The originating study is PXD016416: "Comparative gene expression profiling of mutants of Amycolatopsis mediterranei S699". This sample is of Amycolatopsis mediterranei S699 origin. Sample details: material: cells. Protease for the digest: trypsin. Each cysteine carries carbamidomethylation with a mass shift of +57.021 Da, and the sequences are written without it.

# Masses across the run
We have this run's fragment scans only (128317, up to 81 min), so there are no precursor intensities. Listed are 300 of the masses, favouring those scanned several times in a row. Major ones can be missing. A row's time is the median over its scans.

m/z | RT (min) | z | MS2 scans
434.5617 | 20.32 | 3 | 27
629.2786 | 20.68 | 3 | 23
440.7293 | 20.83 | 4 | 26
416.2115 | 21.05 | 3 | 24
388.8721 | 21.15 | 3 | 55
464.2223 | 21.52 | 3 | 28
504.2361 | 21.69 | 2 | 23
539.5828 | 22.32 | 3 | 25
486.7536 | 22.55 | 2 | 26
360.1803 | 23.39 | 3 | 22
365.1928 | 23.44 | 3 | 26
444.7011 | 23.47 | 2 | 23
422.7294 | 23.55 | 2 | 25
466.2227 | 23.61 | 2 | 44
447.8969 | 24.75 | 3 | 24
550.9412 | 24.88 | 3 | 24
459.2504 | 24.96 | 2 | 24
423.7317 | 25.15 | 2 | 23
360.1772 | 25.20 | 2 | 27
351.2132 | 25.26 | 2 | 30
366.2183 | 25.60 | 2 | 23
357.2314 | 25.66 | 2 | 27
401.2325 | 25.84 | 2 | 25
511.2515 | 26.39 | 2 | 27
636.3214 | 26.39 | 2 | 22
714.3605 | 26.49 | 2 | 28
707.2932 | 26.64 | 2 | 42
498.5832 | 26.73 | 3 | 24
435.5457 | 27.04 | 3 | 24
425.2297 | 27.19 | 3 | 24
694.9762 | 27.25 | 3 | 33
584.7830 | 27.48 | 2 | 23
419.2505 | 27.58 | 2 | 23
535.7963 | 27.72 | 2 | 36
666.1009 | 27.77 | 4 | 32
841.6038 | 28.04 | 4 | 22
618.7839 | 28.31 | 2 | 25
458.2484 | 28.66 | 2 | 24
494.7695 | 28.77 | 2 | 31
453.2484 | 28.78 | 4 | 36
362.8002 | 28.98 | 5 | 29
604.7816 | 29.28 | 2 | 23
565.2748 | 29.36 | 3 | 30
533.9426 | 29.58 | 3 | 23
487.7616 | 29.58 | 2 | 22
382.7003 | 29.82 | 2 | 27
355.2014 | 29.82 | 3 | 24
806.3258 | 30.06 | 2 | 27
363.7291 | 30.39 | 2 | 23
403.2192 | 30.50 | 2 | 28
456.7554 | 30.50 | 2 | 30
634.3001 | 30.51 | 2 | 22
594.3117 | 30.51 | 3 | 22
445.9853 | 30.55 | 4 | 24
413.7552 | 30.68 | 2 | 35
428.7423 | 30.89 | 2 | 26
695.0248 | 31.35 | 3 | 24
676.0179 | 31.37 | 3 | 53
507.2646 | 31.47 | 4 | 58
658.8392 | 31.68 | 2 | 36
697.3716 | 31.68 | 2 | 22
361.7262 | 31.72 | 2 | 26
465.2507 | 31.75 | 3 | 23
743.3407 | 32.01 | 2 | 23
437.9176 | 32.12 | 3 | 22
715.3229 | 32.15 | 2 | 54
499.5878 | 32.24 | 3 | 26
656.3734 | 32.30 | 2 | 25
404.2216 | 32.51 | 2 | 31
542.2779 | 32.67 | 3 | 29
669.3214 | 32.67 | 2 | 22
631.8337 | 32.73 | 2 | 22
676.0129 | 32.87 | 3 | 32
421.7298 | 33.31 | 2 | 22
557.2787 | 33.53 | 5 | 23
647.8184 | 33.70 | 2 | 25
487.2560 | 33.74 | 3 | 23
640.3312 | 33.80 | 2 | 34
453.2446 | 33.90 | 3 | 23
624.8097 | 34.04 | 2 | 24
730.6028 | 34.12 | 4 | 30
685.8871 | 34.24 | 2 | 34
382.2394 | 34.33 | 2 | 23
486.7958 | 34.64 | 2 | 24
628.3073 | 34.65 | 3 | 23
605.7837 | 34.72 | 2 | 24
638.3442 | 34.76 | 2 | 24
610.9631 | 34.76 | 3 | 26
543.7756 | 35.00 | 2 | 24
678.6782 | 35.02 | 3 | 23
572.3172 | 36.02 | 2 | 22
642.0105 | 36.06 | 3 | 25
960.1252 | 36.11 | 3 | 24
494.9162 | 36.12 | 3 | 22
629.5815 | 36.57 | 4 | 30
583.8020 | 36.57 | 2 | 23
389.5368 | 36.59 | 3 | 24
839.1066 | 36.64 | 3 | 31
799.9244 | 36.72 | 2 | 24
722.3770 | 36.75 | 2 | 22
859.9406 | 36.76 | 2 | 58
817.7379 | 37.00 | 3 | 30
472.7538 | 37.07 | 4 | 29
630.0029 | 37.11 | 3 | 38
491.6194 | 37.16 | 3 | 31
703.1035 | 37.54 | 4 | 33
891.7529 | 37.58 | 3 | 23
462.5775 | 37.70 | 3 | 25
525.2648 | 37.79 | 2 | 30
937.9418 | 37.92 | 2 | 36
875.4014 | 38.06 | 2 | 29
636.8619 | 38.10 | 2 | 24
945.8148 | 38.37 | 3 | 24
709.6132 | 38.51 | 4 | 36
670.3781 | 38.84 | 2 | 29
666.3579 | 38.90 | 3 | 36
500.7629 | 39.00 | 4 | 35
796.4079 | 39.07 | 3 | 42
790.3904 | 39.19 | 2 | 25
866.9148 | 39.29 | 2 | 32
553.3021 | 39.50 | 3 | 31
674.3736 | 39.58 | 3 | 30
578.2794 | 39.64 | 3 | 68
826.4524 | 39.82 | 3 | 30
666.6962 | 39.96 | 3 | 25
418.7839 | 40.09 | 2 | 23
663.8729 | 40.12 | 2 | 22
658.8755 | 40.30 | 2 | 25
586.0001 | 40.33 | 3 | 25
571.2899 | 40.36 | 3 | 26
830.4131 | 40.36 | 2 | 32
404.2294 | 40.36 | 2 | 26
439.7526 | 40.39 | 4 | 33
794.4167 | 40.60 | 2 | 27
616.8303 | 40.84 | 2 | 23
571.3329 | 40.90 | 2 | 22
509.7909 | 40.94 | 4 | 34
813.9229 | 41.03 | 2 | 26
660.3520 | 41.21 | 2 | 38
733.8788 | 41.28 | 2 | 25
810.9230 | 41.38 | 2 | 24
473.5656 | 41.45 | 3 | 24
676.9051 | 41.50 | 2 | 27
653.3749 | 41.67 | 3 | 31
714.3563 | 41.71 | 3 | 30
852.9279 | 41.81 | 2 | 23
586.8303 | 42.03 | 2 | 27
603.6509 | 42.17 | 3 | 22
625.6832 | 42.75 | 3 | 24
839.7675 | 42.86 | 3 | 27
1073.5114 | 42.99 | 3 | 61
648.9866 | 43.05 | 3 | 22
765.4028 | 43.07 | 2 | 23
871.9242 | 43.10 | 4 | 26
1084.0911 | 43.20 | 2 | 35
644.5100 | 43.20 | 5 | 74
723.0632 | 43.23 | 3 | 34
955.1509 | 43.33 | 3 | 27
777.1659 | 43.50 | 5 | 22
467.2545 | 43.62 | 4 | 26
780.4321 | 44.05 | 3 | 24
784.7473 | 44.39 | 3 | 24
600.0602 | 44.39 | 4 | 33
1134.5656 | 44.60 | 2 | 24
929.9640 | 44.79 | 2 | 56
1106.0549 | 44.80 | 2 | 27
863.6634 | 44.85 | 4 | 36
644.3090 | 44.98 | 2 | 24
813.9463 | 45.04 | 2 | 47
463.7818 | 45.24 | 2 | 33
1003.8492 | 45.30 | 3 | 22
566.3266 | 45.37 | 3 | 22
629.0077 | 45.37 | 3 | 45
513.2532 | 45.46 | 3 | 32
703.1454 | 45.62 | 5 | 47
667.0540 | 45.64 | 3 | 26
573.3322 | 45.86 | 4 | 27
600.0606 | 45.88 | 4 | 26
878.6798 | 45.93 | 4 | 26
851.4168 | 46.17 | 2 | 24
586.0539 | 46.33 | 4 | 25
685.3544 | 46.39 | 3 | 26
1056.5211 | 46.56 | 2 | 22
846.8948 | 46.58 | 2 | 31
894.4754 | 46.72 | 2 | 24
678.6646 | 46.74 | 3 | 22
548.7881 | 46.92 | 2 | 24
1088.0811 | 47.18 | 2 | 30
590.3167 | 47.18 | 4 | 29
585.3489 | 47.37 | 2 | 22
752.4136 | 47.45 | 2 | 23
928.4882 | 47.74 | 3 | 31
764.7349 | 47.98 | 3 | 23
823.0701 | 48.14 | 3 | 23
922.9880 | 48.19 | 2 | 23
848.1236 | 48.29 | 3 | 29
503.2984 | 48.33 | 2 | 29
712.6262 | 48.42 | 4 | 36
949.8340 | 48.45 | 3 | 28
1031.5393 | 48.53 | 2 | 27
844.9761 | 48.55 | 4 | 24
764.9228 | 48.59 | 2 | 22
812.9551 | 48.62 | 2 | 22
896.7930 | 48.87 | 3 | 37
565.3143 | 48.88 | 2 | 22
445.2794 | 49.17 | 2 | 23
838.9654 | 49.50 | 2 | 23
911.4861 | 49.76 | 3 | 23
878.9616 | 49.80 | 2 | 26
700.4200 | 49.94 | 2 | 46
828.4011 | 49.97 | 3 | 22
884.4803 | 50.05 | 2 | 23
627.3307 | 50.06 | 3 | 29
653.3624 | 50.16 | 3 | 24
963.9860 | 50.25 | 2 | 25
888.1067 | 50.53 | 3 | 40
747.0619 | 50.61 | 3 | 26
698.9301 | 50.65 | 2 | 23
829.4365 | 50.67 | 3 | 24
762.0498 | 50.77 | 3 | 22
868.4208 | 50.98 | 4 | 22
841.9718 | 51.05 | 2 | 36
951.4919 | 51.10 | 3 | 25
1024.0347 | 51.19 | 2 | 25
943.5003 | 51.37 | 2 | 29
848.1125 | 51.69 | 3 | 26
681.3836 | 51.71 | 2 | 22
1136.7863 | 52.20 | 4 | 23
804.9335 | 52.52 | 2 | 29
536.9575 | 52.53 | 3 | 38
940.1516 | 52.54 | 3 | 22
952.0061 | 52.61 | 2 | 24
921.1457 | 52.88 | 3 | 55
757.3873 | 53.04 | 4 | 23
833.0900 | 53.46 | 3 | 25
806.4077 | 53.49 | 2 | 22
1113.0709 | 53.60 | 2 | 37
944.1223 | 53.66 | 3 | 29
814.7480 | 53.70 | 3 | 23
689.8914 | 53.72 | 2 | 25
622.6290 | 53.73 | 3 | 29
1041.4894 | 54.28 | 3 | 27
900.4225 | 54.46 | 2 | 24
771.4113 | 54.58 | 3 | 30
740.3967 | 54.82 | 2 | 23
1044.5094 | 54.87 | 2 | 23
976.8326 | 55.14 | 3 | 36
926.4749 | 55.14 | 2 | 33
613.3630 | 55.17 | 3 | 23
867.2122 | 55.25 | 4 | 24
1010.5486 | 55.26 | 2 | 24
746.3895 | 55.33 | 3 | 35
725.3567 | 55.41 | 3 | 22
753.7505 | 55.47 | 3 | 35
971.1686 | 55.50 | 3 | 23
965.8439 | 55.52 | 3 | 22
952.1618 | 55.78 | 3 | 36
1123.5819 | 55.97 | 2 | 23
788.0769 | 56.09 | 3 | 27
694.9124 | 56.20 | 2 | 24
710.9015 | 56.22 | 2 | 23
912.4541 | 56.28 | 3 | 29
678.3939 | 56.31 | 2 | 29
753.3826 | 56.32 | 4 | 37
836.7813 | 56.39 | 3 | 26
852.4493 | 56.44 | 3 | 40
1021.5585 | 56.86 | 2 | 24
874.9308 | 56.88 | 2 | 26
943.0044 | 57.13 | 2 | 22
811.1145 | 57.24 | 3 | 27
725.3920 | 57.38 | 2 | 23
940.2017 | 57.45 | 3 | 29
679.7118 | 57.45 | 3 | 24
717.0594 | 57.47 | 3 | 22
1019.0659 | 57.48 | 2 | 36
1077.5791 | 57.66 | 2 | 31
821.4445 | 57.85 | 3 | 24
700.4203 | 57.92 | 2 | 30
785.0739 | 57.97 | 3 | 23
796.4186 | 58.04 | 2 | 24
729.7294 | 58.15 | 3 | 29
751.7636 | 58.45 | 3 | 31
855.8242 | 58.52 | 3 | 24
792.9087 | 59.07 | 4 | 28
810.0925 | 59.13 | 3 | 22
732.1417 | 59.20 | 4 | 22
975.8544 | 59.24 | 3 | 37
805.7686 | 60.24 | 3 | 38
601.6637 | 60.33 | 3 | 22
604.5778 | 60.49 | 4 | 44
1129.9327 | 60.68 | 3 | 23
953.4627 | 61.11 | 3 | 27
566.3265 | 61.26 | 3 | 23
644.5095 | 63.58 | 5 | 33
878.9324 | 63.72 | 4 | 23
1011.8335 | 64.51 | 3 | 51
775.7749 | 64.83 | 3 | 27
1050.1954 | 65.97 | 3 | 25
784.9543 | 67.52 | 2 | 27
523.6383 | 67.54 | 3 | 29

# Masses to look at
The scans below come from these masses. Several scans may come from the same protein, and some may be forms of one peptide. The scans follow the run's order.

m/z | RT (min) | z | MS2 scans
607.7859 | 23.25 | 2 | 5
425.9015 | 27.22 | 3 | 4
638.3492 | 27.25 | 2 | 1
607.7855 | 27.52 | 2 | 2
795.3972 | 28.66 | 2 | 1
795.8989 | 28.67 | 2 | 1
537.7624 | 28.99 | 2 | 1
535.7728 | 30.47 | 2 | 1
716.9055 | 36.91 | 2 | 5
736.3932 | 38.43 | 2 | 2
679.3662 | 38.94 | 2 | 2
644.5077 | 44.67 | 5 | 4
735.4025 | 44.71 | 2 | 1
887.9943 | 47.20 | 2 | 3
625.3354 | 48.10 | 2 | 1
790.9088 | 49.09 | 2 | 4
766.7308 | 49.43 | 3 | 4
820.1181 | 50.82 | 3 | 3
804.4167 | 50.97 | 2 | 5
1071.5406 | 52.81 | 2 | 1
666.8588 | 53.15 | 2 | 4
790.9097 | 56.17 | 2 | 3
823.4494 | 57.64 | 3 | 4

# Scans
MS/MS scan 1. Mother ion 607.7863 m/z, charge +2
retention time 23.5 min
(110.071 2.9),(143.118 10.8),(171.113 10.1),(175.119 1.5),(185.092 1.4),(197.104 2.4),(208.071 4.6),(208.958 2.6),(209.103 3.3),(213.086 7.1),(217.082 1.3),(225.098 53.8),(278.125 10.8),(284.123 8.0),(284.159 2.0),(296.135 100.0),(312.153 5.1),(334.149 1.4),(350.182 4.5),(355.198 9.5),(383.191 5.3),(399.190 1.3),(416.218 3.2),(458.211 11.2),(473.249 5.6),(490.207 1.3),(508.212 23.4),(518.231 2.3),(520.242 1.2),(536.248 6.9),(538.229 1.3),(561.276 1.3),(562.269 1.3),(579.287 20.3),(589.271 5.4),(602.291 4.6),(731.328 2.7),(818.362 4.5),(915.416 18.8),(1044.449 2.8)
Fragment ions:
mz,ion
175.12,y1+
416.22,y4+
473.25,y5+
602.29,y6+
731.33,y7+
818.36,y8+
915.42,y9+
458.21,y9++
1044.45,y10+
171.11,b2+
143.12,a2+
Candidate: AVEPSEEGGSPR
Conf.: 99%

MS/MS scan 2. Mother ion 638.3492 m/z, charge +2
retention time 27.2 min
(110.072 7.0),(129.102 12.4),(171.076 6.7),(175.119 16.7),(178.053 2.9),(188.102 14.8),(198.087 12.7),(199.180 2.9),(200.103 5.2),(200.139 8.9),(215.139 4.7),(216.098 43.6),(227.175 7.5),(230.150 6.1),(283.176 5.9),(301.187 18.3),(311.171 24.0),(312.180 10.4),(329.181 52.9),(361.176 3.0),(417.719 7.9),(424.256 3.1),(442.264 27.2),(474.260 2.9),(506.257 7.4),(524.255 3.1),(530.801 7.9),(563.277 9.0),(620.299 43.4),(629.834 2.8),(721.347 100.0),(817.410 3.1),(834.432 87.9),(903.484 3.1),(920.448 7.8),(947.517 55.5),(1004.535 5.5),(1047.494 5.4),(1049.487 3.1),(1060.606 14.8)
Fragment ions:
mz,ion
175.12,y1+
312.18,y2+
506.26,y4+
563.28,y5+
620.30,y6+
721.35,y7+
361.18,y7++
834.43,y8+
417.72,y8++
947.52,y9+
474.26,y9++
1060.61,y10+
530.80,y10++
216.10,b2+
329.18,b3+
442.26,b4+
817.41,y8-NH3+
198.09,b2-H2O+
311.17,b3-H2O+
424.26,b4-H2O+
188.10,a2+
301.19,a3+
629.83,parent-NH3++
199.18,internal LL-CO
215.14,internal TL
227.18,internal LL
110.07,immonium H
Candidate: NTLLITGGGHHR
Conf.: 99%

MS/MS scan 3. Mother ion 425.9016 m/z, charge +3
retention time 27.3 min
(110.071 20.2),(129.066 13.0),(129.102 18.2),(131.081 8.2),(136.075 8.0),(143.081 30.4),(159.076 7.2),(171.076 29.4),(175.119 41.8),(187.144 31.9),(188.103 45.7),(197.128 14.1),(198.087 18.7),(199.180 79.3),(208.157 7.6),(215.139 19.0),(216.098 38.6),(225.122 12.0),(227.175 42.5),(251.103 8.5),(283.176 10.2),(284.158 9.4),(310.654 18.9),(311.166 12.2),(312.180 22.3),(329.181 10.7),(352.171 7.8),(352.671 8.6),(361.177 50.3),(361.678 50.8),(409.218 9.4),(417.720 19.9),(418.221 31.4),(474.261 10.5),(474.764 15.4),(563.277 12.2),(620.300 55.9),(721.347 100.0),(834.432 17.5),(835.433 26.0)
Same neutral mass as scan 2, at another charge and at about the same time. Recurring here: that scan's y2+, y5+, y6+, y7+, y7++, y8+, y8++ and y9++.
Fragment ions:
mz,ion
175.12,y1+
312.18,y2+
225.12,y3++
563.28,y5+
620.30,y6+
310.65,y6++
721.35,y7+
361.18,y7++
834.43,y8+
417.72,y8++
474.26,y9++
216.10,b2+
329.18,b3+
352.17,y7-H2O++
198.09,b2-H2O+
188.10,a2+
131.08,internal TG-CO
159.08,internal TG
187.14,internal TL-CO
197.13,internal TL-H2O
199.18,internal LL-CO
215.14,internal TL
227.18,internal LL
110.07,immonium H
Candidate: NTLLITGGGHHR
Conf.: 99%

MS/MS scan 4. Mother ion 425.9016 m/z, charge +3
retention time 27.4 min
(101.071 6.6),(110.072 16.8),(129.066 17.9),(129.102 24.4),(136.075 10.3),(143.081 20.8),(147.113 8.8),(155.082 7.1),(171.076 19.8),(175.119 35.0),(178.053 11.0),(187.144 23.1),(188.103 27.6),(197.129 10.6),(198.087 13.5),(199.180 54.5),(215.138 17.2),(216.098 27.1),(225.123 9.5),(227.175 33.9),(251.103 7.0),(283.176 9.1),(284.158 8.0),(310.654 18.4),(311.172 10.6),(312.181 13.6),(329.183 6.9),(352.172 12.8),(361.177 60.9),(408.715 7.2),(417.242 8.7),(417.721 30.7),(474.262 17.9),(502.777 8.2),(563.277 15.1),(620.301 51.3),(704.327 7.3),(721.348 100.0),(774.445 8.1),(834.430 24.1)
Same precursor as scan 3 and at about the same time. The peaks in common include scan 3's y5+, y6+, y6++, y7+, y7++, y8+, y8++ and y9++.
Fragment ions:
mz,ion
175.12,y1+
312.18,y2+
225.12,y3++
563.28,y5+
620.30,y6+
310.65,y6++
721.35,y7+
361.18,y7++
834.43,y8+
417.72,y8++
474.26,y9++
216.10,b2+
329.18,b3+
704.33,y7-NH3+
352.17,y7-H2O++
408.72,y8-H2O++
198.09,b2-H2O+
311.17,b3-H2O+
188.10,a2+
187.14,internal TL-CO
197.13,internal TL-H2O
199.18,internal LL-CO
215.14,internal TL
227.18,internal LL
110.07,immonium H
Candidate: NTLLITGGGHHR
Conf.: 99%

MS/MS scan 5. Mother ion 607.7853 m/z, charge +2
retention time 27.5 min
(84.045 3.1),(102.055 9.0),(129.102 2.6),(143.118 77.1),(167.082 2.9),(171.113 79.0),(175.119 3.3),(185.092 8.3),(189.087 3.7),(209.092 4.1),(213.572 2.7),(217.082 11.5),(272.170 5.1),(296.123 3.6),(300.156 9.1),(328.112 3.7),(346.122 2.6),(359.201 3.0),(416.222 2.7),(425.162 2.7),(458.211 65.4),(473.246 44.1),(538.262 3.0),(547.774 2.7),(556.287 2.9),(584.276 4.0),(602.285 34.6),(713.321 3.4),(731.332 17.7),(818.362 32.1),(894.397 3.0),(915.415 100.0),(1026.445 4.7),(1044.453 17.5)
The same precursor as scan 1, but 4 min later. Recurring here: that scan's y4+, y5+, y6+, y7+, y8+, y9+, y9++ and y10+.
Fragment ions:
mz,ion
175.12,y1+
272.17,y2+
359.20,y3+
416.22,y4+
473.25,y5+
602.29,y6+
731.33,y7+
818.36,y8+
915.42,y9+
458.21,y9++
1044.45,y10+
171.11,b2+
300.16,b3+
584.28,y6-H2O+
713.32,y7-H2O+
1026.45,y10-H2O+
143.12,a2+
167.08,internal PS-H2O
185.09,internal PS
189.09,internal SE-CO
217.08,internal SE
328.11,internal SEE-H2O
346.12,internal SEE
84.05,immonium E-H2O
102.06,immonium E
Candidate: AVEPSEEGGSPR
Conf.: 99%

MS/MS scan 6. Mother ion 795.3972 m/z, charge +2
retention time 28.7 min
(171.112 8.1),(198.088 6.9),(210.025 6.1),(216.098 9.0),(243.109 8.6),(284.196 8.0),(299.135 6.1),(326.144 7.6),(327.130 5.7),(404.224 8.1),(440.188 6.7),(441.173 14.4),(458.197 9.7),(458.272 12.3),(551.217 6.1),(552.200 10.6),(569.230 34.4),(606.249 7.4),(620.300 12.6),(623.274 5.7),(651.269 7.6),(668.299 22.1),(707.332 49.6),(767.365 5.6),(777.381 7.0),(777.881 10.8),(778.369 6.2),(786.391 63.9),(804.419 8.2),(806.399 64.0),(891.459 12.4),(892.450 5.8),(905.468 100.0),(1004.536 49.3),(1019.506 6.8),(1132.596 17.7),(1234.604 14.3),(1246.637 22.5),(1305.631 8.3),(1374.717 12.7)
Fragment ions:
mz,ion
404.22,y4+
620.30,y6+
707.33,y7+
806.40,y8+
905.47,y9+
1004.54,y10+
1132.60,y11+
1246.64,y12+
216.10,b2+
458.20,b5+
198.09,b2-H2O+
326.14,b4-H2O+
327.13,b4-NH3+
440.19,b5-H2O+
441.17,b5-NH3+
569.23,b6-NH3+
668.30,b7-NH3+
767.37,b8-NH3+
786.39,parent-H2O++
243.11,internal NQ
Candidate: QSGANQVVVSSETAGR
Conf.: 99%
Likely co-fragmented peptide: AVIAGGTQSSSTAPVSR, 2+, precursor 794.92. Ions: b2+ 171.11, b3+ 284.20, y4+ 458.27, y8+ 804.42, y10+ 1019.51, y13+ 1234.60, y14+ 1305.63

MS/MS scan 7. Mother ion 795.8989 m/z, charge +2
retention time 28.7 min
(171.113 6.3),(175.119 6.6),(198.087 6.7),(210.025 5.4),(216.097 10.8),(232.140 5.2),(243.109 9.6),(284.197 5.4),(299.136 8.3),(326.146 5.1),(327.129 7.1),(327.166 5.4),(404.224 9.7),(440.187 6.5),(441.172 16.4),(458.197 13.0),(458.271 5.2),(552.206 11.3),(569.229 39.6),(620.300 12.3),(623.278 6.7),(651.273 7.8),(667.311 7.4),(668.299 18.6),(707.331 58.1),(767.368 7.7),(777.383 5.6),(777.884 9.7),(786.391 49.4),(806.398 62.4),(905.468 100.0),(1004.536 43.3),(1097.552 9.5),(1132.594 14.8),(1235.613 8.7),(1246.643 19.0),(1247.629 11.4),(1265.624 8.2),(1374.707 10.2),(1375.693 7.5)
Fragment ions:
mz,ion
175.12,y1+
232.14,y2+
404.22,y4+
620.30,y6+
707.33,y7+
806.40,y8+
905.47,y9+
1004.54,y10+
1132.59,y11+
1246.64,y12+
1374.71,y14+
216.10,b2+
458.20,b5+
198.09,b2-H2O+
326.15,b4-H2O+
327.13,b4-NH3+
440.19,b5-H2O+
441.17,b5-NH3+
569.23,b6-NH3+
667.31,b7-H2O+
668.30,b7-NH3+
767.37,b8-NH3+
786.39,parent-H2O++
243.11,internal NQ
Candidate: QSGANQVVVSSETAGR at M+1
Conf.: 99%

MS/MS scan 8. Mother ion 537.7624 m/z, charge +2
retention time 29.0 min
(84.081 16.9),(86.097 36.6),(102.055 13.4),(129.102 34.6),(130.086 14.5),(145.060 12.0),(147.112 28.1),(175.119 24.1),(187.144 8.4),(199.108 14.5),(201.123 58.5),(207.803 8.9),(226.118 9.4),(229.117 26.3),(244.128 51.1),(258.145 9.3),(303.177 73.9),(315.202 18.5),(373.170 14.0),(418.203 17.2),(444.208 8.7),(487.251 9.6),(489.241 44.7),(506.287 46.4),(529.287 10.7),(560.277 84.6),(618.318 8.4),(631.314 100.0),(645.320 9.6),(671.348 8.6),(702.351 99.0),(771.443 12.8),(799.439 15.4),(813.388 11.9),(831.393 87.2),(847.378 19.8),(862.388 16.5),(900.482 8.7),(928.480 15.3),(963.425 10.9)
Fragment ions:
mz,ion
175.12,y1+
303.18,y3+
418.20,y4+
489.24,y5+
560.28,y6+
631.31,y7+
702.35,y8+
831.39,y9+
145.06,b2+
244.13,b3+
373.17,b4+
444.21,b5+
813.39,y9-H2O+
226.12,b3-H2O+
102.06,immonium E
Candidate: SGVEAAAADGAR
Conf.: 99%
Likely co-fragmented peptide: DLSDGTGDPAK, 2+, precursor 538.25. Ions: y1+ 147.11, b2+ 229.12, y3+ 315.20, y5+ 487.25, y7+ 645.32, y9+ 847.38

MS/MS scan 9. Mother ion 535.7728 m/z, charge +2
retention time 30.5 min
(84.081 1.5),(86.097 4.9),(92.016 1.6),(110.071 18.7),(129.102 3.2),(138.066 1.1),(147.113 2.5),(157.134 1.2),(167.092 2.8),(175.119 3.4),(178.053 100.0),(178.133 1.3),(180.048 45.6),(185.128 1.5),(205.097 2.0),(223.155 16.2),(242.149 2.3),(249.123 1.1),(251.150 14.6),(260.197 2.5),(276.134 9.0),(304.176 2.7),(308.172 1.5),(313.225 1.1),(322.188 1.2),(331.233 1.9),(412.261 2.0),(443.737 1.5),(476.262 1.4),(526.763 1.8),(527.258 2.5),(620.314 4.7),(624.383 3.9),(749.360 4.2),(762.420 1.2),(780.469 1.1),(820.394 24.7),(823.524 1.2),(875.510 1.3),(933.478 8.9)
Fragment ions:
mz,ion
175.12,y1+
476.26,y4+
620.31,y6+
749.36,y7+
820.39,y8+
933.48,y9+
251.15,b2+
322.19,b3+
304.18,b3-H2O+
223.16,a2+
526.76,parent-H2O++
527.26,parent-NH3++
86.10,immonium L/I
110.07,immonium H
Candidate: HLAEGSPFGR
Conf.: 99%

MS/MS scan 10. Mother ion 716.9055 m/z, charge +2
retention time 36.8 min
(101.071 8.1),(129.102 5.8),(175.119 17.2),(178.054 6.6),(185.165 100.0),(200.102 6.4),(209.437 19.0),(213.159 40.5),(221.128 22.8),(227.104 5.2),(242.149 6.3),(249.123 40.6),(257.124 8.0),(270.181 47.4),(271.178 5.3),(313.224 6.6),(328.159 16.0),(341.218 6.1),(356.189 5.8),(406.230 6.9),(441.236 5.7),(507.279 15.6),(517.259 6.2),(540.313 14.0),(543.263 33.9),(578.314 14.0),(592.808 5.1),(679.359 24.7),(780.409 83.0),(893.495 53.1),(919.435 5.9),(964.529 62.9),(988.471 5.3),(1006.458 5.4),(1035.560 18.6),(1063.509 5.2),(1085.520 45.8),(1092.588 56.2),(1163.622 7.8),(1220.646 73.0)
Fragment ions:
mz,ion
406.23,y4+
507.28,y5+
578.31,y6+
679.36,y7+
780.41,y8+
893.50,y9+
964.53,y10+
1035.56,y11+
1092.59,y12+
1163.62,y13+
1220.65,y14+
213.16,b2+
270.18,b3+
341.22,b4+
540.31,b7+
129.10,y1-H2O+
185.17,a2+
313.22,a4+
200.10,internal AGA
242.15,internal LGA
257.12,internal GAGA
Candidate: VLGAGAAITTATSTAK
Conf.: 99%

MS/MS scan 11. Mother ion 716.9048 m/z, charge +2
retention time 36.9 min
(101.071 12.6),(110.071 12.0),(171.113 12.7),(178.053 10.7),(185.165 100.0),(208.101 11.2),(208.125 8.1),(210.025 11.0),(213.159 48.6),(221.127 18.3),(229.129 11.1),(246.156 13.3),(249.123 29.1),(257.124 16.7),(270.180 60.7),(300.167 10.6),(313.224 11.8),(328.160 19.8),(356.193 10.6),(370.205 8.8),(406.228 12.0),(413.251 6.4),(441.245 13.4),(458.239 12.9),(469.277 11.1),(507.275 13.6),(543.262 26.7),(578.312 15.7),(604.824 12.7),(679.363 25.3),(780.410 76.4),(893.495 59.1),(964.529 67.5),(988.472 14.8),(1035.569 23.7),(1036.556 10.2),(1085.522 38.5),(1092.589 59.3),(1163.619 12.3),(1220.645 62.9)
The same precursor as scan 10 and at about the same time. The peaks in common include that scan's y7+, y8+, y9+, y10+, y11+, y12+, y13+ and y14+.
Fragment ions:
mz,ion
406.23,y4+
507.28,y5+
578.31,y6+
679.36,y7+
780.41,y8+
893.50,y9+
964.53,y10+
1035.57,y11+
1092.59,y12+
1163.62,y13+
1220.65,y14+
213.16,b2+
270.18,b3+
469.28,b6+
185.17,a2+
171.11,internal LG
257.12,internal GAGA
Candidate: VLGAGAAITTATSTAK
Conf.: 99%

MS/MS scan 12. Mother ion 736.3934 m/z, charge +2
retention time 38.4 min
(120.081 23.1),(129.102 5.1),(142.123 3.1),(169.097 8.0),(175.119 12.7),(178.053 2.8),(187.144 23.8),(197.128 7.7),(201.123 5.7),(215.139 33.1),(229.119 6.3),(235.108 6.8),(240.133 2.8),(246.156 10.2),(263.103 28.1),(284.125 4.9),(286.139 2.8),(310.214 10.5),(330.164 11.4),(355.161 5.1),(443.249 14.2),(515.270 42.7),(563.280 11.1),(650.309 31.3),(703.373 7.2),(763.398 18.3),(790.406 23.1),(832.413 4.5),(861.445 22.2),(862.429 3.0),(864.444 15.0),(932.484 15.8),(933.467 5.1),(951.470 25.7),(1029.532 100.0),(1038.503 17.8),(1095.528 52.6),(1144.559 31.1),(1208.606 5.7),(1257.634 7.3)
Fragment ions:
mz,ion
175.12,y1+
703.37,y6+
790.41,y7+
861.45,y8+
932.48,y9+
1029.53,y10+
515.27,y10++
1144.56,y11+
1257.63,y12+
215.14,b2+
443.25,b4+
197.13,b2-H2O+
310.21,b3-H2O+
1095.53,b11-H2O+
187.14,a2+
169.10,internal PA
201.12,internal ID-CO
229.12,internal ID
240.13,internal PAA
284.13,internal DPA
330.16,internal TID
355.16,internal DPAA
Candidate: LTIDPAASNETAIR
Conf.: 99%
Likely co-fragmented peptide: FDIGSSTISSTEAR, 2+, precursor 735.86. Ions: y2+ 246.16, b2+ 263.10, y5+ 563.28, y6+ 650.31, y7+ 763.40, y8+ 864.44, y9+ 951.47, y10+ 1038.50, y12+ 1208.61

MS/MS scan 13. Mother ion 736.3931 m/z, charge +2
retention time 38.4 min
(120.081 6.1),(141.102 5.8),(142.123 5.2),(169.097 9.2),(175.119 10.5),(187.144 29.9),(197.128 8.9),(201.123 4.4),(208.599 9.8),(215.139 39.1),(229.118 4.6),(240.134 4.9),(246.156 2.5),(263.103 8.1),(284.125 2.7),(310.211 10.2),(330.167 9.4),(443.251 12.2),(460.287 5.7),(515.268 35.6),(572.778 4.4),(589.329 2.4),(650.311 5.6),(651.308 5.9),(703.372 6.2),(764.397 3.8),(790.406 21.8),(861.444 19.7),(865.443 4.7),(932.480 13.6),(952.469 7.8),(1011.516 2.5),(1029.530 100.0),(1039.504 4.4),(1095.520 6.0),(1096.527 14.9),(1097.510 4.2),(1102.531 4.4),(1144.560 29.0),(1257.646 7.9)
Same precursor as scan 12 and at about the same time. Shared peaks include scan 12's y6+, y7+, y8+, y9+, y10+, y10++, y11+ and y12+.
Fragment ions:
mz,ion
175.12,y1+
460.29,y4+
589.33,y5+
703.37,y6+
790.41,y7+
861.44,y8+
932.48,y9+
1029.53,y10+
515.27,y10++
1144.56,y11+
572.78,y11++
1257.65,y12+
215.14,b2+
443.25,b4+
1011.52,y10-H2O+
197.13,b2-H2O+
310.21,b3-H2O+
865.44,b9-H2O+
1095.52,b11-H2O+
1096.53,b11-NH3+
187.14,a2+
141.10,internal PA-CO
169.10,internal PA
201.12,internal ID-CO
229.12,internal ID
240.13,internal PAA
284.13,internal DPA
330.17,internal TID
Candidate: LTIDPAASNETAIR
Conf.: 99%

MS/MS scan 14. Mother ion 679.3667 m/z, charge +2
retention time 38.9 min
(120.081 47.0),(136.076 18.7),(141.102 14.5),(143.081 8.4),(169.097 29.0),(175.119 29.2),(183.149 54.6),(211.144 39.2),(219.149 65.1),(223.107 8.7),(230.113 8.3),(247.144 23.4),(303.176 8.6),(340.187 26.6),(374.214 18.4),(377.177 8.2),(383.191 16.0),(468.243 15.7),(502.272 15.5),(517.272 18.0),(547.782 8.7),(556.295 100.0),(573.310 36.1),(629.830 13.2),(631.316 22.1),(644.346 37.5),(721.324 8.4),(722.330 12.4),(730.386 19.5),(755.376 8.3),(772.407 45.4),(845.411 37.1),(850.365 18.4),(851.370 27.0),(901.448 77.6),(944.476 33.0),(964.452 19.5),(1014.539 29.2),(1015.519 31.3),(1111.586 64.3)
Fragment ions:
mz,ion
175.12,y1+
303.18,y2+
374.21,y3+
502.27,y4+
573.31,y5+
644.35,y6+
772.41,y7+
901.45,y8+
1014.54,y9+
1111.59,y10+
556.30,y10++
629.83,y11++
247.14,b2+
755.38,y7-NH3+
547.78,y10-NH3++
219.15,a2+
143.08,internal AA
183.15,internal PL-CO
211.14,internal PL
340.19,internal PLE
468.24,internal PLEQ
120.08,immonium F
Candidate: VFPLEQAAQAQR
Conf.: 99%
Likely co-fragmented peptide: VFPAVDVNPSGTR, 2+, precursor 679.86. Ions: y5+ 517.27, y6+ 631.32, y7+ 730.39, y8+ 845.41, y9+ 944.48, y10+ 1015.52

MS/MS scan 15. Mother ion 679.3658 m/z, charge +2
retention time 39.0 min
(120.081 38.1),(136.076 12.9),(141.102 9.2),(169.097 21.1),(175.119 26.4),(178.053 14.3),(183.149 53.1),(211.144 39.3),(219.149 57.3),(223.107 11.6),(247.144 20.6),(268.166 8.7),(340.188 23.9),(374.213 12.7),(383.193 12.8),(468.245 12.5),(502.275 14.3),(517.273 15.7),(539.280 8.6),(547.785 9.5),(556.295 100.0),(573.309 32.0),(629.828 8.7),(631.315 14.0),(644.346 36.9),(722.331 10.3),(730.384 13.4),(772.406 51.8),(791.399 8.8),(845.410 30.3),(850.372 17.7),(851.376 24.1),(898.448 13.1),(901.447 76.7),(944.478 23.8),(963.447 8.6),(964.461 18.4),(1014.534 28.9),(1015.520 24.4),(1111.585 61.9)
Same precursor as scan 14 and at about the same time. The peaks in common include scan 14's y5+, y6+, y7+, y8+, y9+, y10+, y10++ and y11++.
Fragment ions:
mz,ion
175.12,y1+
374.21,y3+
502.28,y4+
573.31,y5+
644.35,y6+
772.41,y7+
901.45,y8+
1014.53,y9+
1111.59,y10+
556.30,y10++
629.83,y11++
247.14,b2+
547.79,y10-NH3++
219.15,a2+
183.15,internal PL-CO
211.14,internal PL
340.19,internal PLE
468.25,internal PLEQ
539.28,internal PLEQA
120.08,immonium F
Candidate: VFPLEQAAQAQR
Conf.: 99%
Likely co-fragmented peptide: VFPAVDVNPSGTR, 2+, precursor 679.86. Ions: y5+ 517.27, y6+ 631.32, y7+ 730.38, y8+ 845.41, y9+ 944.48, y10+ 1015.52

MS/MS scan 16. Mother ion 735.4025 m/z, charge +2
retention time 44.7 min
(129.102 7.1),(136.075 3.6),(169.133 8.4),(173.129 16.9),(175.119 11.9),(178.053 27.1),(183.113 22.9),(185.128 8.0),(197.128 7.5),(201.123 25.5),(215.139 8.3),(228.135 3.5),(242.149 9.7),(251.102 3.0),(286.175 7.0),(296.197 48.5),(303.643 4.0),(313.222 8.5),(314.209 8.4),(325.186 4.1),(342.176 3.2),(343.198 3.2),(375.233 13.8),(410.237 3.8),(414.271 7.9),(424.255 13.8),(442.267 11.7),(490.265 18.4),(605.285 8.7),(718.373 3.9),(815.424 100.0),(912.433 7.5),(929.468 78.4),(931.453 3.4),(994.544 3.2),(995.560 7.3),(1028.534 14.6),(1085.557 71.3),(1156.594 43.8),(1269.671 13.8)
Fragment ions:
mz,ion
175.12,y1+
375.23,y3+
490.27,y4+
605.29,y5+
718.37,y6+
815.42,y7+
929.47,y8+
1028.53,y9+
1085.56,y10+
1156.59,y11+
1269.67,y12+
201.12,b2+
314.21,b3+
442.27,b5+
912.43,y8-NH3+
183.11,b2-H2O+
296.20,b3-H2O+
424.26,b5-H2O+
173.13,a2+
414.27,a5+
185.13,internal LA
197.13,internal TL-H2O
215.14,internal TL
228.14,internal AGV
242.15,internal LAG
286.18,internal TLA
325.19,internal NPL
342.18,internal AGVN
343.20,internal TLAG
Candidate: VTLAGVNPLDDTVR
Conf.: 99%

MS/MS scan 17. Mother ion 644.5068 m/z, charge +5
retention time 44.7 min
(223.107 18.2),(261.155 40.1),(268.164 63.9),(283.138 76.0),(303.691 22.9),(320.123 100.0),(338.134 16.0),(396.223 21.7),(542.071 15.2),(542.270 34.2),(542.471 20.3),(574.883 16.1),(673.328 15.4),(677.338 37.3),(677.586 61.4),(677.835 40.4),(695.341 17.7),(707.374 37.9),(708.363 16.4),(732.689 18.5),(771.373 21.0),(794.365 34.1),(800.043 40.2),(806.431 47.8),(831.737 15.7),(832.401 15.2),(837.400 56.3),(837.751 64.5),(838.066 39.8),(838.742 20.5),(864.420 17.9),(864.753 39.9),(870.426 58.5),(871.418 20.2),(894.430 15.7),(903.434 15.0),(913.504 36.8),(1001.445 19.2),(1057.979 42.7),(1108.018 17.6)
Fragment ions: no ion series assigned
Candidate: unknown

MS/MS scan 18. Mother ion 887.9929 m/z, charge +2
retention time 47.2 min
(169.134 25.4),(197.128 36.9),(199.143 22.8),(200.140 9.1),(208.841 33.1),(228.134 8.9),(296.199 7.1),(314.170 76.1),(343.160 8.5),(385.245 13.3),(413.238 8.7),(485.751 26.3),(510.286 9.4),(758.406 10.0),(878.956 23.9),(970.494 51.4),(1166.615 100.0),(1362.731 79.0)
Fragment ions:
mz,ion
758.41,y7+
970.49,y9+
485.75,y9++
1166.62,y11+
1362.73,y13+
199.14,b2+
314.17,b3+
413.24,b4+
510.29,b5+
385.25,a4+
169.13,internal VP-CO
197.13,internal VP
Candidate: VVDVPVPVPDDGQALVR
Conf.: 90%

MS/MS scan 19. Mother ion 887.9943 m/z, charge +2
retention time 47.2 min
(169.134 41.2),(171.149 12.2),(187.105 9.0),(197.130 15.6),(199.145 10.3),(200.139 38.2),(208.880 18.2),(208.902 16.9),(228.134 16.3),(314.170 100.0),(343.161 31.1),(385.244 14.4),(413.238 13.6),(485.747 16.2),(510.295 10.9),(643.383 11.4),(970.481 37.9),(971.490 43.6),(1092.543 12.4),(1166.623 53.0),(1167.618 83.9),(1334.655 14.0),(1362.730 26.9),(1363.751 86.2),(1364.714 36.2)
The same precursor as scan 18 and at about the same time. Recurring here: that scan's b2+, b3+, b4+, b5+, y9+, y9++, y11+ and y13+.
Fragment ions:
mz,ion
643.38,y6+
970.48,y9+
485.75,y9++
1166.62,y11+
1362.73,y13+
199.15,b2+
314.17,b3+
413.24,b4+
510.30,b5+
171.15,a2+
385.24,a4+
971.49,y9+ iso1
Candidate: VVDVPVPVPDDGQALVR
Conf.: 90%

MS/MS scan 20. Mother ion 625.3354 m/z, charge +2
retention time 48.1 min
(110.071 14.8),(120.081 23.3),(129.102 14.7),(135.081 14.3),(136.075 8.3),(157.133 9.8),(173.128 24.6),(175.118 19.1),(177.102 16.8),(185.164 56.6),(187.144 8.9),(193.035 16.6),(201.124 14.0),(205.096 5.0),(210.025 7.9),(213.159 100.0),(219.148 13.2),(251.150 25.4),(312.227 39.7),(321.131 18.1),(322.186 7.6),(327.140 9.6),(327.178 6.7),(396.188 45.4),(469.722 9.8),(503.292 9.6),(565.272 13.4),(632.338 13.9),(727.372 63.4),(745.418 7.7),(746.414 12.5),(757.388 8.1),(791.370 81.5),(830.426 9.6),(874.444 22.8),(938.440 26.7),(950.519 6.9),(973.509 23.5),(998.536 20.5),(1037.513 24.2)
Fragment ions:
mz,ion
175.12,y1+
565.27,y5+
791.37,y7+
396.19,y7++
938.44,y8+
469.72,y8++
1037.51,y9+
213.16,b2+
312.23,b3+
727.37,y7-CH4SO+
874.44,y8-CH4SO+
973.51,y9-CH4SO+
185.16,a2+
120.08,immonium F
Candidate: IVVFPEATM[+15.9949]AR
Conf.: 99%

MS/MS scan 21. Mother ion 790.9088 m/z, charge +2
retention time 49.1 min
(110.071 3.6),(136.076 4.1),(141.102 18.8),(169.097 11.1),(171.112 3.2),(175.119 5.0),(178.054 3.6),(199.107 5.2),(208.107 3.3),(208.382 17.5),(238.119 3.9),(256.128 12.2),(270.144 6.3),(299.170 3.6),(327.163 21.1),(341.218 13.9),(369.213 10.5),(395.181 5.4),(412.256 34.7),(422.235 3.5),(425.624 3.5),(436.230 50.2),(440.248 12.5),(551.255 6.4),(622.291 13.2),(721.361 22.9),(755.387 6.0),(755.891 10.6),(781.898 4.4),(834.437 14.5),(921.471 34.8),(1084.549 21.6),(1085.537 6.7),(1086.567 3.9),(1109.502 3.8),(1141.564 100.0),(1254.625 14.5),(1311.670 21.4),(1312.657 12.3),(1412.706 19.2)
Fragment ions:
mz,ion
175.12,y1+
436.23,y4+
551.26,y5+
622.29,y6+
721.36,y7+
834.44,y8+
921.47,y9+
1084.55,y10+
1141.56,y11+
1254.63,y12+
1311.67,y13+
1412.71,y14+
755.39,y15++
169.10,b2+
270.14,b3+
327.16,b4+
440.25,b5+
422.24,b5-H2O+
141.10,a2+
299.17,a4+
412.26,a5+
781.90,parent-H2O++
171.11,internal GI
199.11,internal PT
238.12,internal PTG-H2O
256.13,internal PTG
369.21,internal PTGI
136.08,immonium Y
755.89,y15++ iso1
Candidate: APTGIGYSLVADGFGR
Conf.: 99%

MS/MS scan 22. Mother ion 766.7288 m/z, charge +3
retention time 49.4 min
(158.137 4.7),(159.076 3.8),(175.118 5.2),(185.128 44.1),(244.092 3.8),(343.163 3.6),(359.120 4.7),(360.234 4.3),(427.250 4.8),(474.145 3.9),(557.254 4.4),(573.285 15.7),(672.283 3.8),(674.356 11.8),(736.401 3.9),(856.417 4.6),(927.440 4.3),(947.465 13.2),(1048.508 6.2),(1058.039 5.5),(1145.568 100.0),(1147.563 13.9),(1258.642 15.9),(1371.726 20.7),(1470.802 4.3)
Fragment ions:
mz,ion
175.12,y1+
360.23,y3+
674.36,y7+
947.47,y9+
1048.51,y10+
1145.57,y11+
573.29,y11++
1258.64,y12+
1371.73,y13+
1470.80,y14+
185.13,b2+
927.44,b10+
244.09,internal DGA
343.16,internal GADV
359.12,internal ADDG
Candidate: ALADDGADVVLLPTSWGAGEGKR
Conf.: 90%

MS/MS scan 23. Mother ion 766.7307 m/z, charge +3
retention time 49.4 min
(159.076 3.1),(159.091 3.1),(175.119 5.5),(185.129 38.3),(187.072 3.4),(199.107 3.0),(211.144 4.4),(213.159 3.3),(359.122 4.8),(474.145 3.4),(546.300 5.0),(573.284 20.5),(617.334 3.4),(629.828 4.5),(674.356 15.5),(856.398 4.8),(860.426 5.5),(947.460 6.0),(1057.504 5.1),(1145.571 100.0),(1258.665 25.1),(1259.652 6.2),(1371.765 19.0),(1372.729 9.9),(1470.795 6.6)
Same precursor as scan 22 and at about the same time. The peaks in common include scan 22's b2+, y1+, y7+, y9+, y11+, y11++, y12+ and y14+.
Fragment ions:
mz,ion
175.12,y1+
546.30,y5+
617.33,y6+
674.36,y7+
860.43,y8+
947.46,y9+
1145.57,y11+
573.28,y11++
1258.67,y12+
629.83,y12++
1371.77,y13+
1470.80,y14+
185.13,b2+
159.08,internal AD-CO
187.07,internal AD
199.11,internal PT
211.14,internal LP
213.16,internal VL
159.09,immonium W
Candidate: ALADDGADVVLLPTSWGAGEGKR
Conf.: 99%

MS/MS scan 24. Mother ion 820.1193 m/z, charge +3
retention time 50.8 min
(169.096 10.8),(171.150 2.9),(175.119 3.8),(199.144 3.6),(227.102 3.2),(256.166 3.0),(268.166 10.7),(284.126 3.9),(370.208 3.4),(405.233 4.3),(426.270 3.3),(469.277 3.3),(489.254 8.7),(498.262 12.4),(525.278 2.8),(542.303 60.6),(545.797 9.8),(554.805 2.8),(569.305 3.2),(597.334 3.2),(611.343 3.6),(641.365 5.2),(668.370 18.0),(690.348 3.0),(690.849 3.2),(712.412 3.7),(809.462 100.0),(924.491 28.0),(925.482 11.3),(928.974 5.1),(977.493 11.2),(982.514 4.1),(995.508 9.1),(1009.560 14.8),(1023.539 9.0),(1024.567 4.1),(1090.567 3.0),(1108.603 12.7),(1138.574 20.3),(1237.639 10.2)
Fragment ions:
mz,ion
175.12,y1+
542.30,y5+
641.37,y6+
712.41,y7+
809.46,y8+
405.23,y8++
924.49,y9+
1023.54,y10+
1138.57,y11+
1237.64,y12+
199.14,b2+
469.28,b5+
597.33,b7+
668.37,b8+
995.51,b11+
1108.60,b12+
525.28,y5-NH3+
977.49,b11-H2O+
171.15,a2+
169.10,internal AP
227.10,internal PE
268.17,internal PAV
284.13,internal DPA
370.21,internal VAQA
Candidate: VVAQAGAAPETLLVDVDPAVPAQAR
Conf.: 99%

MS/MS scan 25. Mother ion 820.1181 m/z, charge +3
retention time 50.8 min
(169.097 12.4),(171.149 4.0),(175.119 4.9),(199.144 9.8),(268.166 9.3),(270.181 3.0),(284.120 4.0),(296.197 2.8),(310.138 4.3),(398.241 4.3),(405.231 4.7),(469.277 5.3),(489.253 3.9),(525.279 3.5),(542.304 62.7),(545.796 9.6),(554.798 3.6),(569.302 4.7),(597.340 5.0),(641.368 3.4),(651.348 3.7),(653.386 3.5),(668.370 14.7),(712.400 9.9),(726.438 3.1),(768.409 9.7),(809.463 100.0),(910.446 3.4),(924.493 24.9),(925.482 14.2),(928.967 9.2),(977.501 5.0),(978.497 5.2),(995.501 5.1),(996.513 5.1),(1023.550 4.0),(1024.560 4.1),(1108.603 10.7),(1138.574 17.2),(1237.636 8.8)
The same precursor as scan 24 and at about the same time. Shared peaks include scan 24's y6+, y7+, y8+, y8++, y9+, y10+, y11+ and y12+.
Fragment ions:
mz,ion
175.12,y1+
542.30,y5+
641.37,y6+
712.40,y7+
809.46,y8+
405.23,y8++
924.49,y9+
1023.55,y10+
1138.57,y11+
1237.64,y12+
199.14,b2+
270.18,b3+
398.24,b4+
469.28,b5+
597.34,b7+
668.37,b8+
995.50,b11+
1108.60,b12+
525.28,y5-NH3+
651.35,b8-NH3+
977.50,b11-H2O+
978.50,b11-NH3+
171.15,a2+
169.10,internal AP
268.17,internal PAV
653.39,internal PETLLV
996.51,b11+ iso1
1024.56,y10+ iso1
Candidate: VVAQAGAAPETLLVDVDPAVPAQAR
Conf.: 99%

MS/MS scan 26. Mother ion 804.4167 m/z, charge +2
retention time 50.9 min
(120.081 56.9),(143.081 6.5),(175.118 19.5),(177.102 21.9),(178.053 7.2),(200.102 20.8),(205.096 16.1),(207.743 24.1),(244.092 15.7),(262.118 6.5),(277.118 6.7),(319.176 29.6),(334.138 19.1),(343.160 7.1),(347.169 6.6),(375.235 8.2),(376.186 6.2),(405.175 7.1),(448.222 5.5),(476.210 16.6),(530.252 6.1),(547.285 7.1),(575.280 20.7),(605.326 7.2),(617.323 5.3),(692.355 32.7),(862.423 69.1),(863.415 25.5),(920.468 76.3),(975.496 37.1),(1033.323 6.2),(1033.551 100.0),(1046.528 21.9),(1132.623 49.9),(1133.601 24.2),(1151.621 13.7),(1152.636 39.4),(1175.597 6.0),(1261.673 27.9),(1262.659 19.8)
Fragment ions:
mz,ion
175.12,y1+
375.24,y3+
605.33,y5+
692.36,y6+
920.47,y8+
1033.55,y9+
1132.62,y10+
1261.67,y11+
143.08,b2+
200.10,b3+
347.17,b4+
476.21,b5+
575.28,b6+
319.18,a4+
547.29,a6+
177.10,internal GF-CO
205.10,internal GF
277.12,internal FE
334.14,internal GFE
376.19,internal FEV
405.18,internal AGFE
120.08,immonium F
Candidate: AAGFEVIDLSTESLR
Conf.: 99%

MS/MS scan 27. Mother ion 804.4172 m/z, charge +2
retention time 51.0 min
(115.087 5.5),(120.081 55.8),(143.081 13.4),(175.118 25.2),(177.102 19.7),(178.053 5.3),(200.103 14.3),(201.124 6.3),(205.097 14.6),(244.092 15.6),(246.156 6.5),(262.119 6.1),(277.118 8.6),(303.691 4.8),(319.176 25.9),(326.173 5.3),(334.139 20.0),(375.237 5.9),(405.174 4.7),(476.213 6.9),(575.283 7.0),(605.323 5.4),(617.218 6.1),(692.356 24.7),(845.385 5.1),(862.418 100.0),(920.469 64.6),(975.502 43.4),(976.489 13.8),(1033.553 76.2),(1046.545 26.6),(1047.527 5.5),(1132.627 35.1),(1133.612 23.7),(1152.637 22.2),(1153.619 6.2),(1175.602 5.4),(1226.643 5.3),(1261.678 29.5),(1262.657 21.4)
The same precursor as scan 26 and at about the same time. Shared peaks include that scan's y1+, y3+, y5+, y6+, y8+, y9+, y10+ and y11+.
Fragment ions:
mz,ion
175.12,y1+
375.24,y3+
605.32,y5+
692.36,y6+
920.47,y8+
1033.55,y9+
1132.63,y10+
1261.68,y11+
143.08,b2+
200.10,b3+
476.21,b5+
575.28,b6+
115.09,a2+
177.10,internal GF-CO
201.12,internal LS
205.10,internal GF
277.12,internal FE
334.14,internal GFE
405.17,internal AGFE
120.08,immonium F
Candidate: AAGFEVIDLSTESLR
Conf.: 99%

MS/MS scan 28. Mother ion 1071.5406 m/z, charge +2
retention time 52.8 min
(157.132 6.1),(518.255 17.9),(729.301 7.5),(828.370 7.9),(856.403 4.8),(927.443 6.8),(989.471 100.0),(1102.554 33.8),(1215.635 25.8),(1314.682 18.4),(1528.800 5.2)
Against scan 22, the neutral mass is about 156.10 Da lighter. Recurring here: scan 22's b10+. Shifted by that mass: that scan's y7+ to 518.26 (y6+ here), y11+ to 989.47 (y10+ here), y12+ to 1102.55 (y11+ here), y13+ to 1215.64 (y12+ here), y14+ to 1314.68 (y13+ here).
Fragment ions:
mz,ion
518.26,y6+
989.47,y10+
1102.55,y11+
1215.64,y12+
1314.68,y13+
1528.80,y15+
729.30,b8+
828.37,b9+
927.44,b10+
157.13,a2+
Candidate: ALADDGADVVLLPTSWGAGEGK
Conf.: 90%

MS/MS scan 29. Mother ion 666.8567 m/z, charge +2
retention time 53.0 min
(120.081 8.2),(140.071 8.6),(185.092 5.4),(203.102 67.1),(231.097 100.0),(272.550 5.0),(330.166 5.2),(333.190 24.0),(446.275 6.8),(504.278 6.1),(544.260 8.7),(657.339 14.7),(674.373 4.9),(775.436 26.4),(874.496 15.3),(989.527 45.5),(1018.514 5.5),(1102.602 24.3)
Fragment ions:
mz,ion
333.19,y2+
446.28,y3+
775.44,y6+
874.50,y7+
989.53,y8+
1102.60,y9+
231.10,b2+
203.10,a2+
330.17,internal TDL
Candidate: TEIDVTDLIWK
Conf.: 99%

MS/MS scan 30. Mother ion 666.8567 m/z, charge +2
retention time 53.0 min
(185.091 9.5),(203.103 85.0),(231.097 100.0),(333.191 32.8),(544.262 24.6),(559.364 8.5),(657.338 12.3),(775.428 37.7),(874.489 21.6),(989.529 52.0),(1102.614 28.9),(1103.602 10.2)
Same precursor as scan 29 and at about the same time. The peaks in common include scan 29's b2+, y2+, y6+, y8+ and y9+.
Fragment ions:
mz,ion
333.19,y2+
559.36,y4+
775.43,y6+
989.53,y8+
1102.61,y9+
231.10,b2+
203.10,a2+
Candidate: TEIDVTDLIWK
Conf.: 99%

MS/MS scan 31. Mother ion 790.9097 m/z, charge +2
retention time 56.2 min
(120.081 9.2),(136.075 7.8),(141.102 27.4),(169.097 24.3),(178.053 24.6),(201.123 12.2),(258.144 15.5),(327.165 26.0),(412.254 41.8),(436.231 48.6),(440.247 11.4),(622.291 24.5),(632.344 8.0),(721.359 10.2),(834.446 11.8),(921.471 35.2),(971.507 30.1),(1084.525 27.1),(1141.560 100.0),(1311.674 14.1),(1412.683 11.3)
The same precursor as scan 21, but 7 min later. Recurring here: scan 21's y4+, y6+, y7+, y8+, y9+, y10+, y11+ and y13+.
Fragment ions:
mz,ion
436.23,y4+
622.29,y6+
721.36,y7+
834.45,y8+
921.47,y9+
1084.53,y10+
1141.56,y11+
1311.67,y13+
169.10,b2+
327.17,b4+
440.25,b5+
141.10,a2+
412.25,a5+
201.12,internal SL
120.08,immonium F
136.08,immonium Y
Candidate: APTGIGYSLVADGFGR
Conf.: 99%

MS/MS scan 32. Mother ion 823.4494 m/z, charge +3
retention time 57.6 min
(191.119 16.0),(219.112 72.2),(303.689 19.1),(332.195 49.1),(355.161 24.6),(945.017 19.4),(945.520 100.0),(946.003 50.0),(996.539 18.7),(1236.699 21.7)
Fragment ions:
mz,ion
1236.70,y11+
945.02,y17++
219.11,b2+
332.20,b3+
191.12,a2+
355.16,internal PEQ
Candidate: FALFTPEQINAANTHLLDLLAR
Conf.: 60%

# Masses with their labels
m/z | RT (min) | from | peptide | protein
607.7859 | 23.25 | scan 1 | AVEPSEEGGSPR | Transmembrane cation transporter (A0A9R0NS97)
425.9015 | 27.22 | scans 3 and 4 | NTLLITGGGHHR | Nitrilase/cyanide hydratase and apolipoprotein N-acyltransferase (A0A9R0NUB7)
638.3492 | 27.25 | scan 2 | NTLLITGGGHHR | Nitrilase/cyanide hydratase and apolipoprotein N-acyltransferase (A0A9R0NUB7)
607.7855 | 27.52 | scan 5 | AVEPSEEGGSPR | Transmembrane cation transporter (A0A9R0NS97)
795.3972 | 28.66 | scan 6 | QSGANQVVVSSETAGR | Transmembrane cation transporter (A0A9R0NS97)
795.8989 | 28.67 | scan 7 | QSGANQVVVSSETAGR at M+1 | Transmembrane cation transporter (A0A9R0NS97)
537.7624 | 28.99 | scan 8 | SGVEAAAADGAR | Nitrilase/cyanide hydratase and apolipoprotein N-acyltransferase (A0A9R0NUB7)
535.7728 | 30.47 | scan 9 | HLAEGSPFGR | NADPH:quinone reductase and related Zn-dependent oxidoreductase (A0A9R0NWT2)
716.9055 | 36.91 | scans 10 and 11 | VLGAGAAITTATSTAK | NADPH:quinone reductase and related Zn-dependent oxidoreductase (A0A9R0NWT2)
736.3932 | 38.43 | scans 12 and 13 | LTIDPAASNETAIR | Aminoglycoside 6'-N-acetyltransferase (A0A9R0NTL6)
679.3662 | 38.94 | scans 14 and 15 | VFPLEQAAQAQR | NADPH:quinone reductase and related Zn-dependent oxidoreductase (A0A9R0NWT2)
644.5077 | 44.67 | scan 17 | unlabelled | -
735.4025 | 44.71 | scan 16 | VTLAGVNPLDDTVR | NADPH:quinone reductase and related Zn-dependent oxidoreductase (A0A9R0NWT2)
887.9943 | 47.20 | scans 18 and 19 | VVDVPVPVPDDGQALVR | NADPH:quinone reductase and related Zn-dependent oxidoreductase (A0A9R0NWT2)
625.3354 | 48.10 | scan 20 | IVVFPEATM[+15.9949]AR | Nitrilase/cyanide hydratase and apolipoprotein N-acyltransferase (A0A9R0NUB7)
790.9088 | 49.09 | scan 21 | APTGIGYSLVADGFGR | Nitrilase/cyanide hydratase and apolipoprotein N-acyltransferase (A0A9R0NUB7)
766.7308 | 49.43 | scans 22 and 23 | ALADDGADVVLLPTSWGAGEGKR | Nitrilase/cyanide hydratase and apolipoprotein N-acyltransferase (A0A9R0NUB7)
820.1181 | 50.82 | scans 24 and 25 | VVAQAGAAPETLLVDVDPAVPAQAR | Nitrilase/cyanide hydratase and apolipoprotein N-acyltransferase (A0A9R0NUB7)
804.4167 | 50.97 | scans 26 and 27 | AAGFEVIDLSTESLR | NADPH:quinone reductase and related Zn-dependent oxidoreductase (A0A9R0NWT2)
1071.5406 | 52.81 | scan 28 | ALADDGADVVLLPTSWGAGEGK | Nitrilase/cyanide hydratase and apolipoprotein N-acyltransferase (A0A9R0NUB7)
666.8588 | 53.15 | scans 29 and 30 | TEIDVTDLIWK | NADPH:quinone reductase and related Zn-dependent oxidoreductase (A0A9R0NWT2)
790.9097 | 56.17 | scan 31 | APTGIGYSLVADGFGR | Nitrilase/cyanide hydratase and apolipoprotein N-acyltransferase (A0A9R0NUB7)
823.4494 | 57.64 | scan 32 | FALFTPEQINAANTHLLDLLAR (uncertain) | NADPH:quinone reductase and related Zn-dependent oxidoreductase (A0A9R0NWT2), if the peptide is right

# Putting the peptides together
- Scans 1, 5, 6 and 7: 2 peptides of Transmembrane cation transporter (RAM_05770, A0A9R0NS97). These scans cover residues 256-271 and 302-313 of its 359 residues.
- Scans 2, 3, 4, 8, 20, 21, 22, 23, 24, 25, 28 and 31: 7 peptides of Nitrilase/cyanide hydratase and apolipoprotein N-acyltransferase (RAM_11460, A0A9R0NUB7). These scans cover residues 24-46, 92-103, 154-176 and 213-253 of its 264 residues.
- Scans 9, 10, 11, 14, 15, 16, 18, 19, 26, 27, 29 and 30: 7 peptides of NADPH:quinone reductase and related Zn-dependent oxidoreductase (RAM_18030, A0A9R0NWT2). These scans cover residues 17-47, 170-185, 191-205, 253-263 and 303-324 of its 329 residues. Scan 32 may belong here too.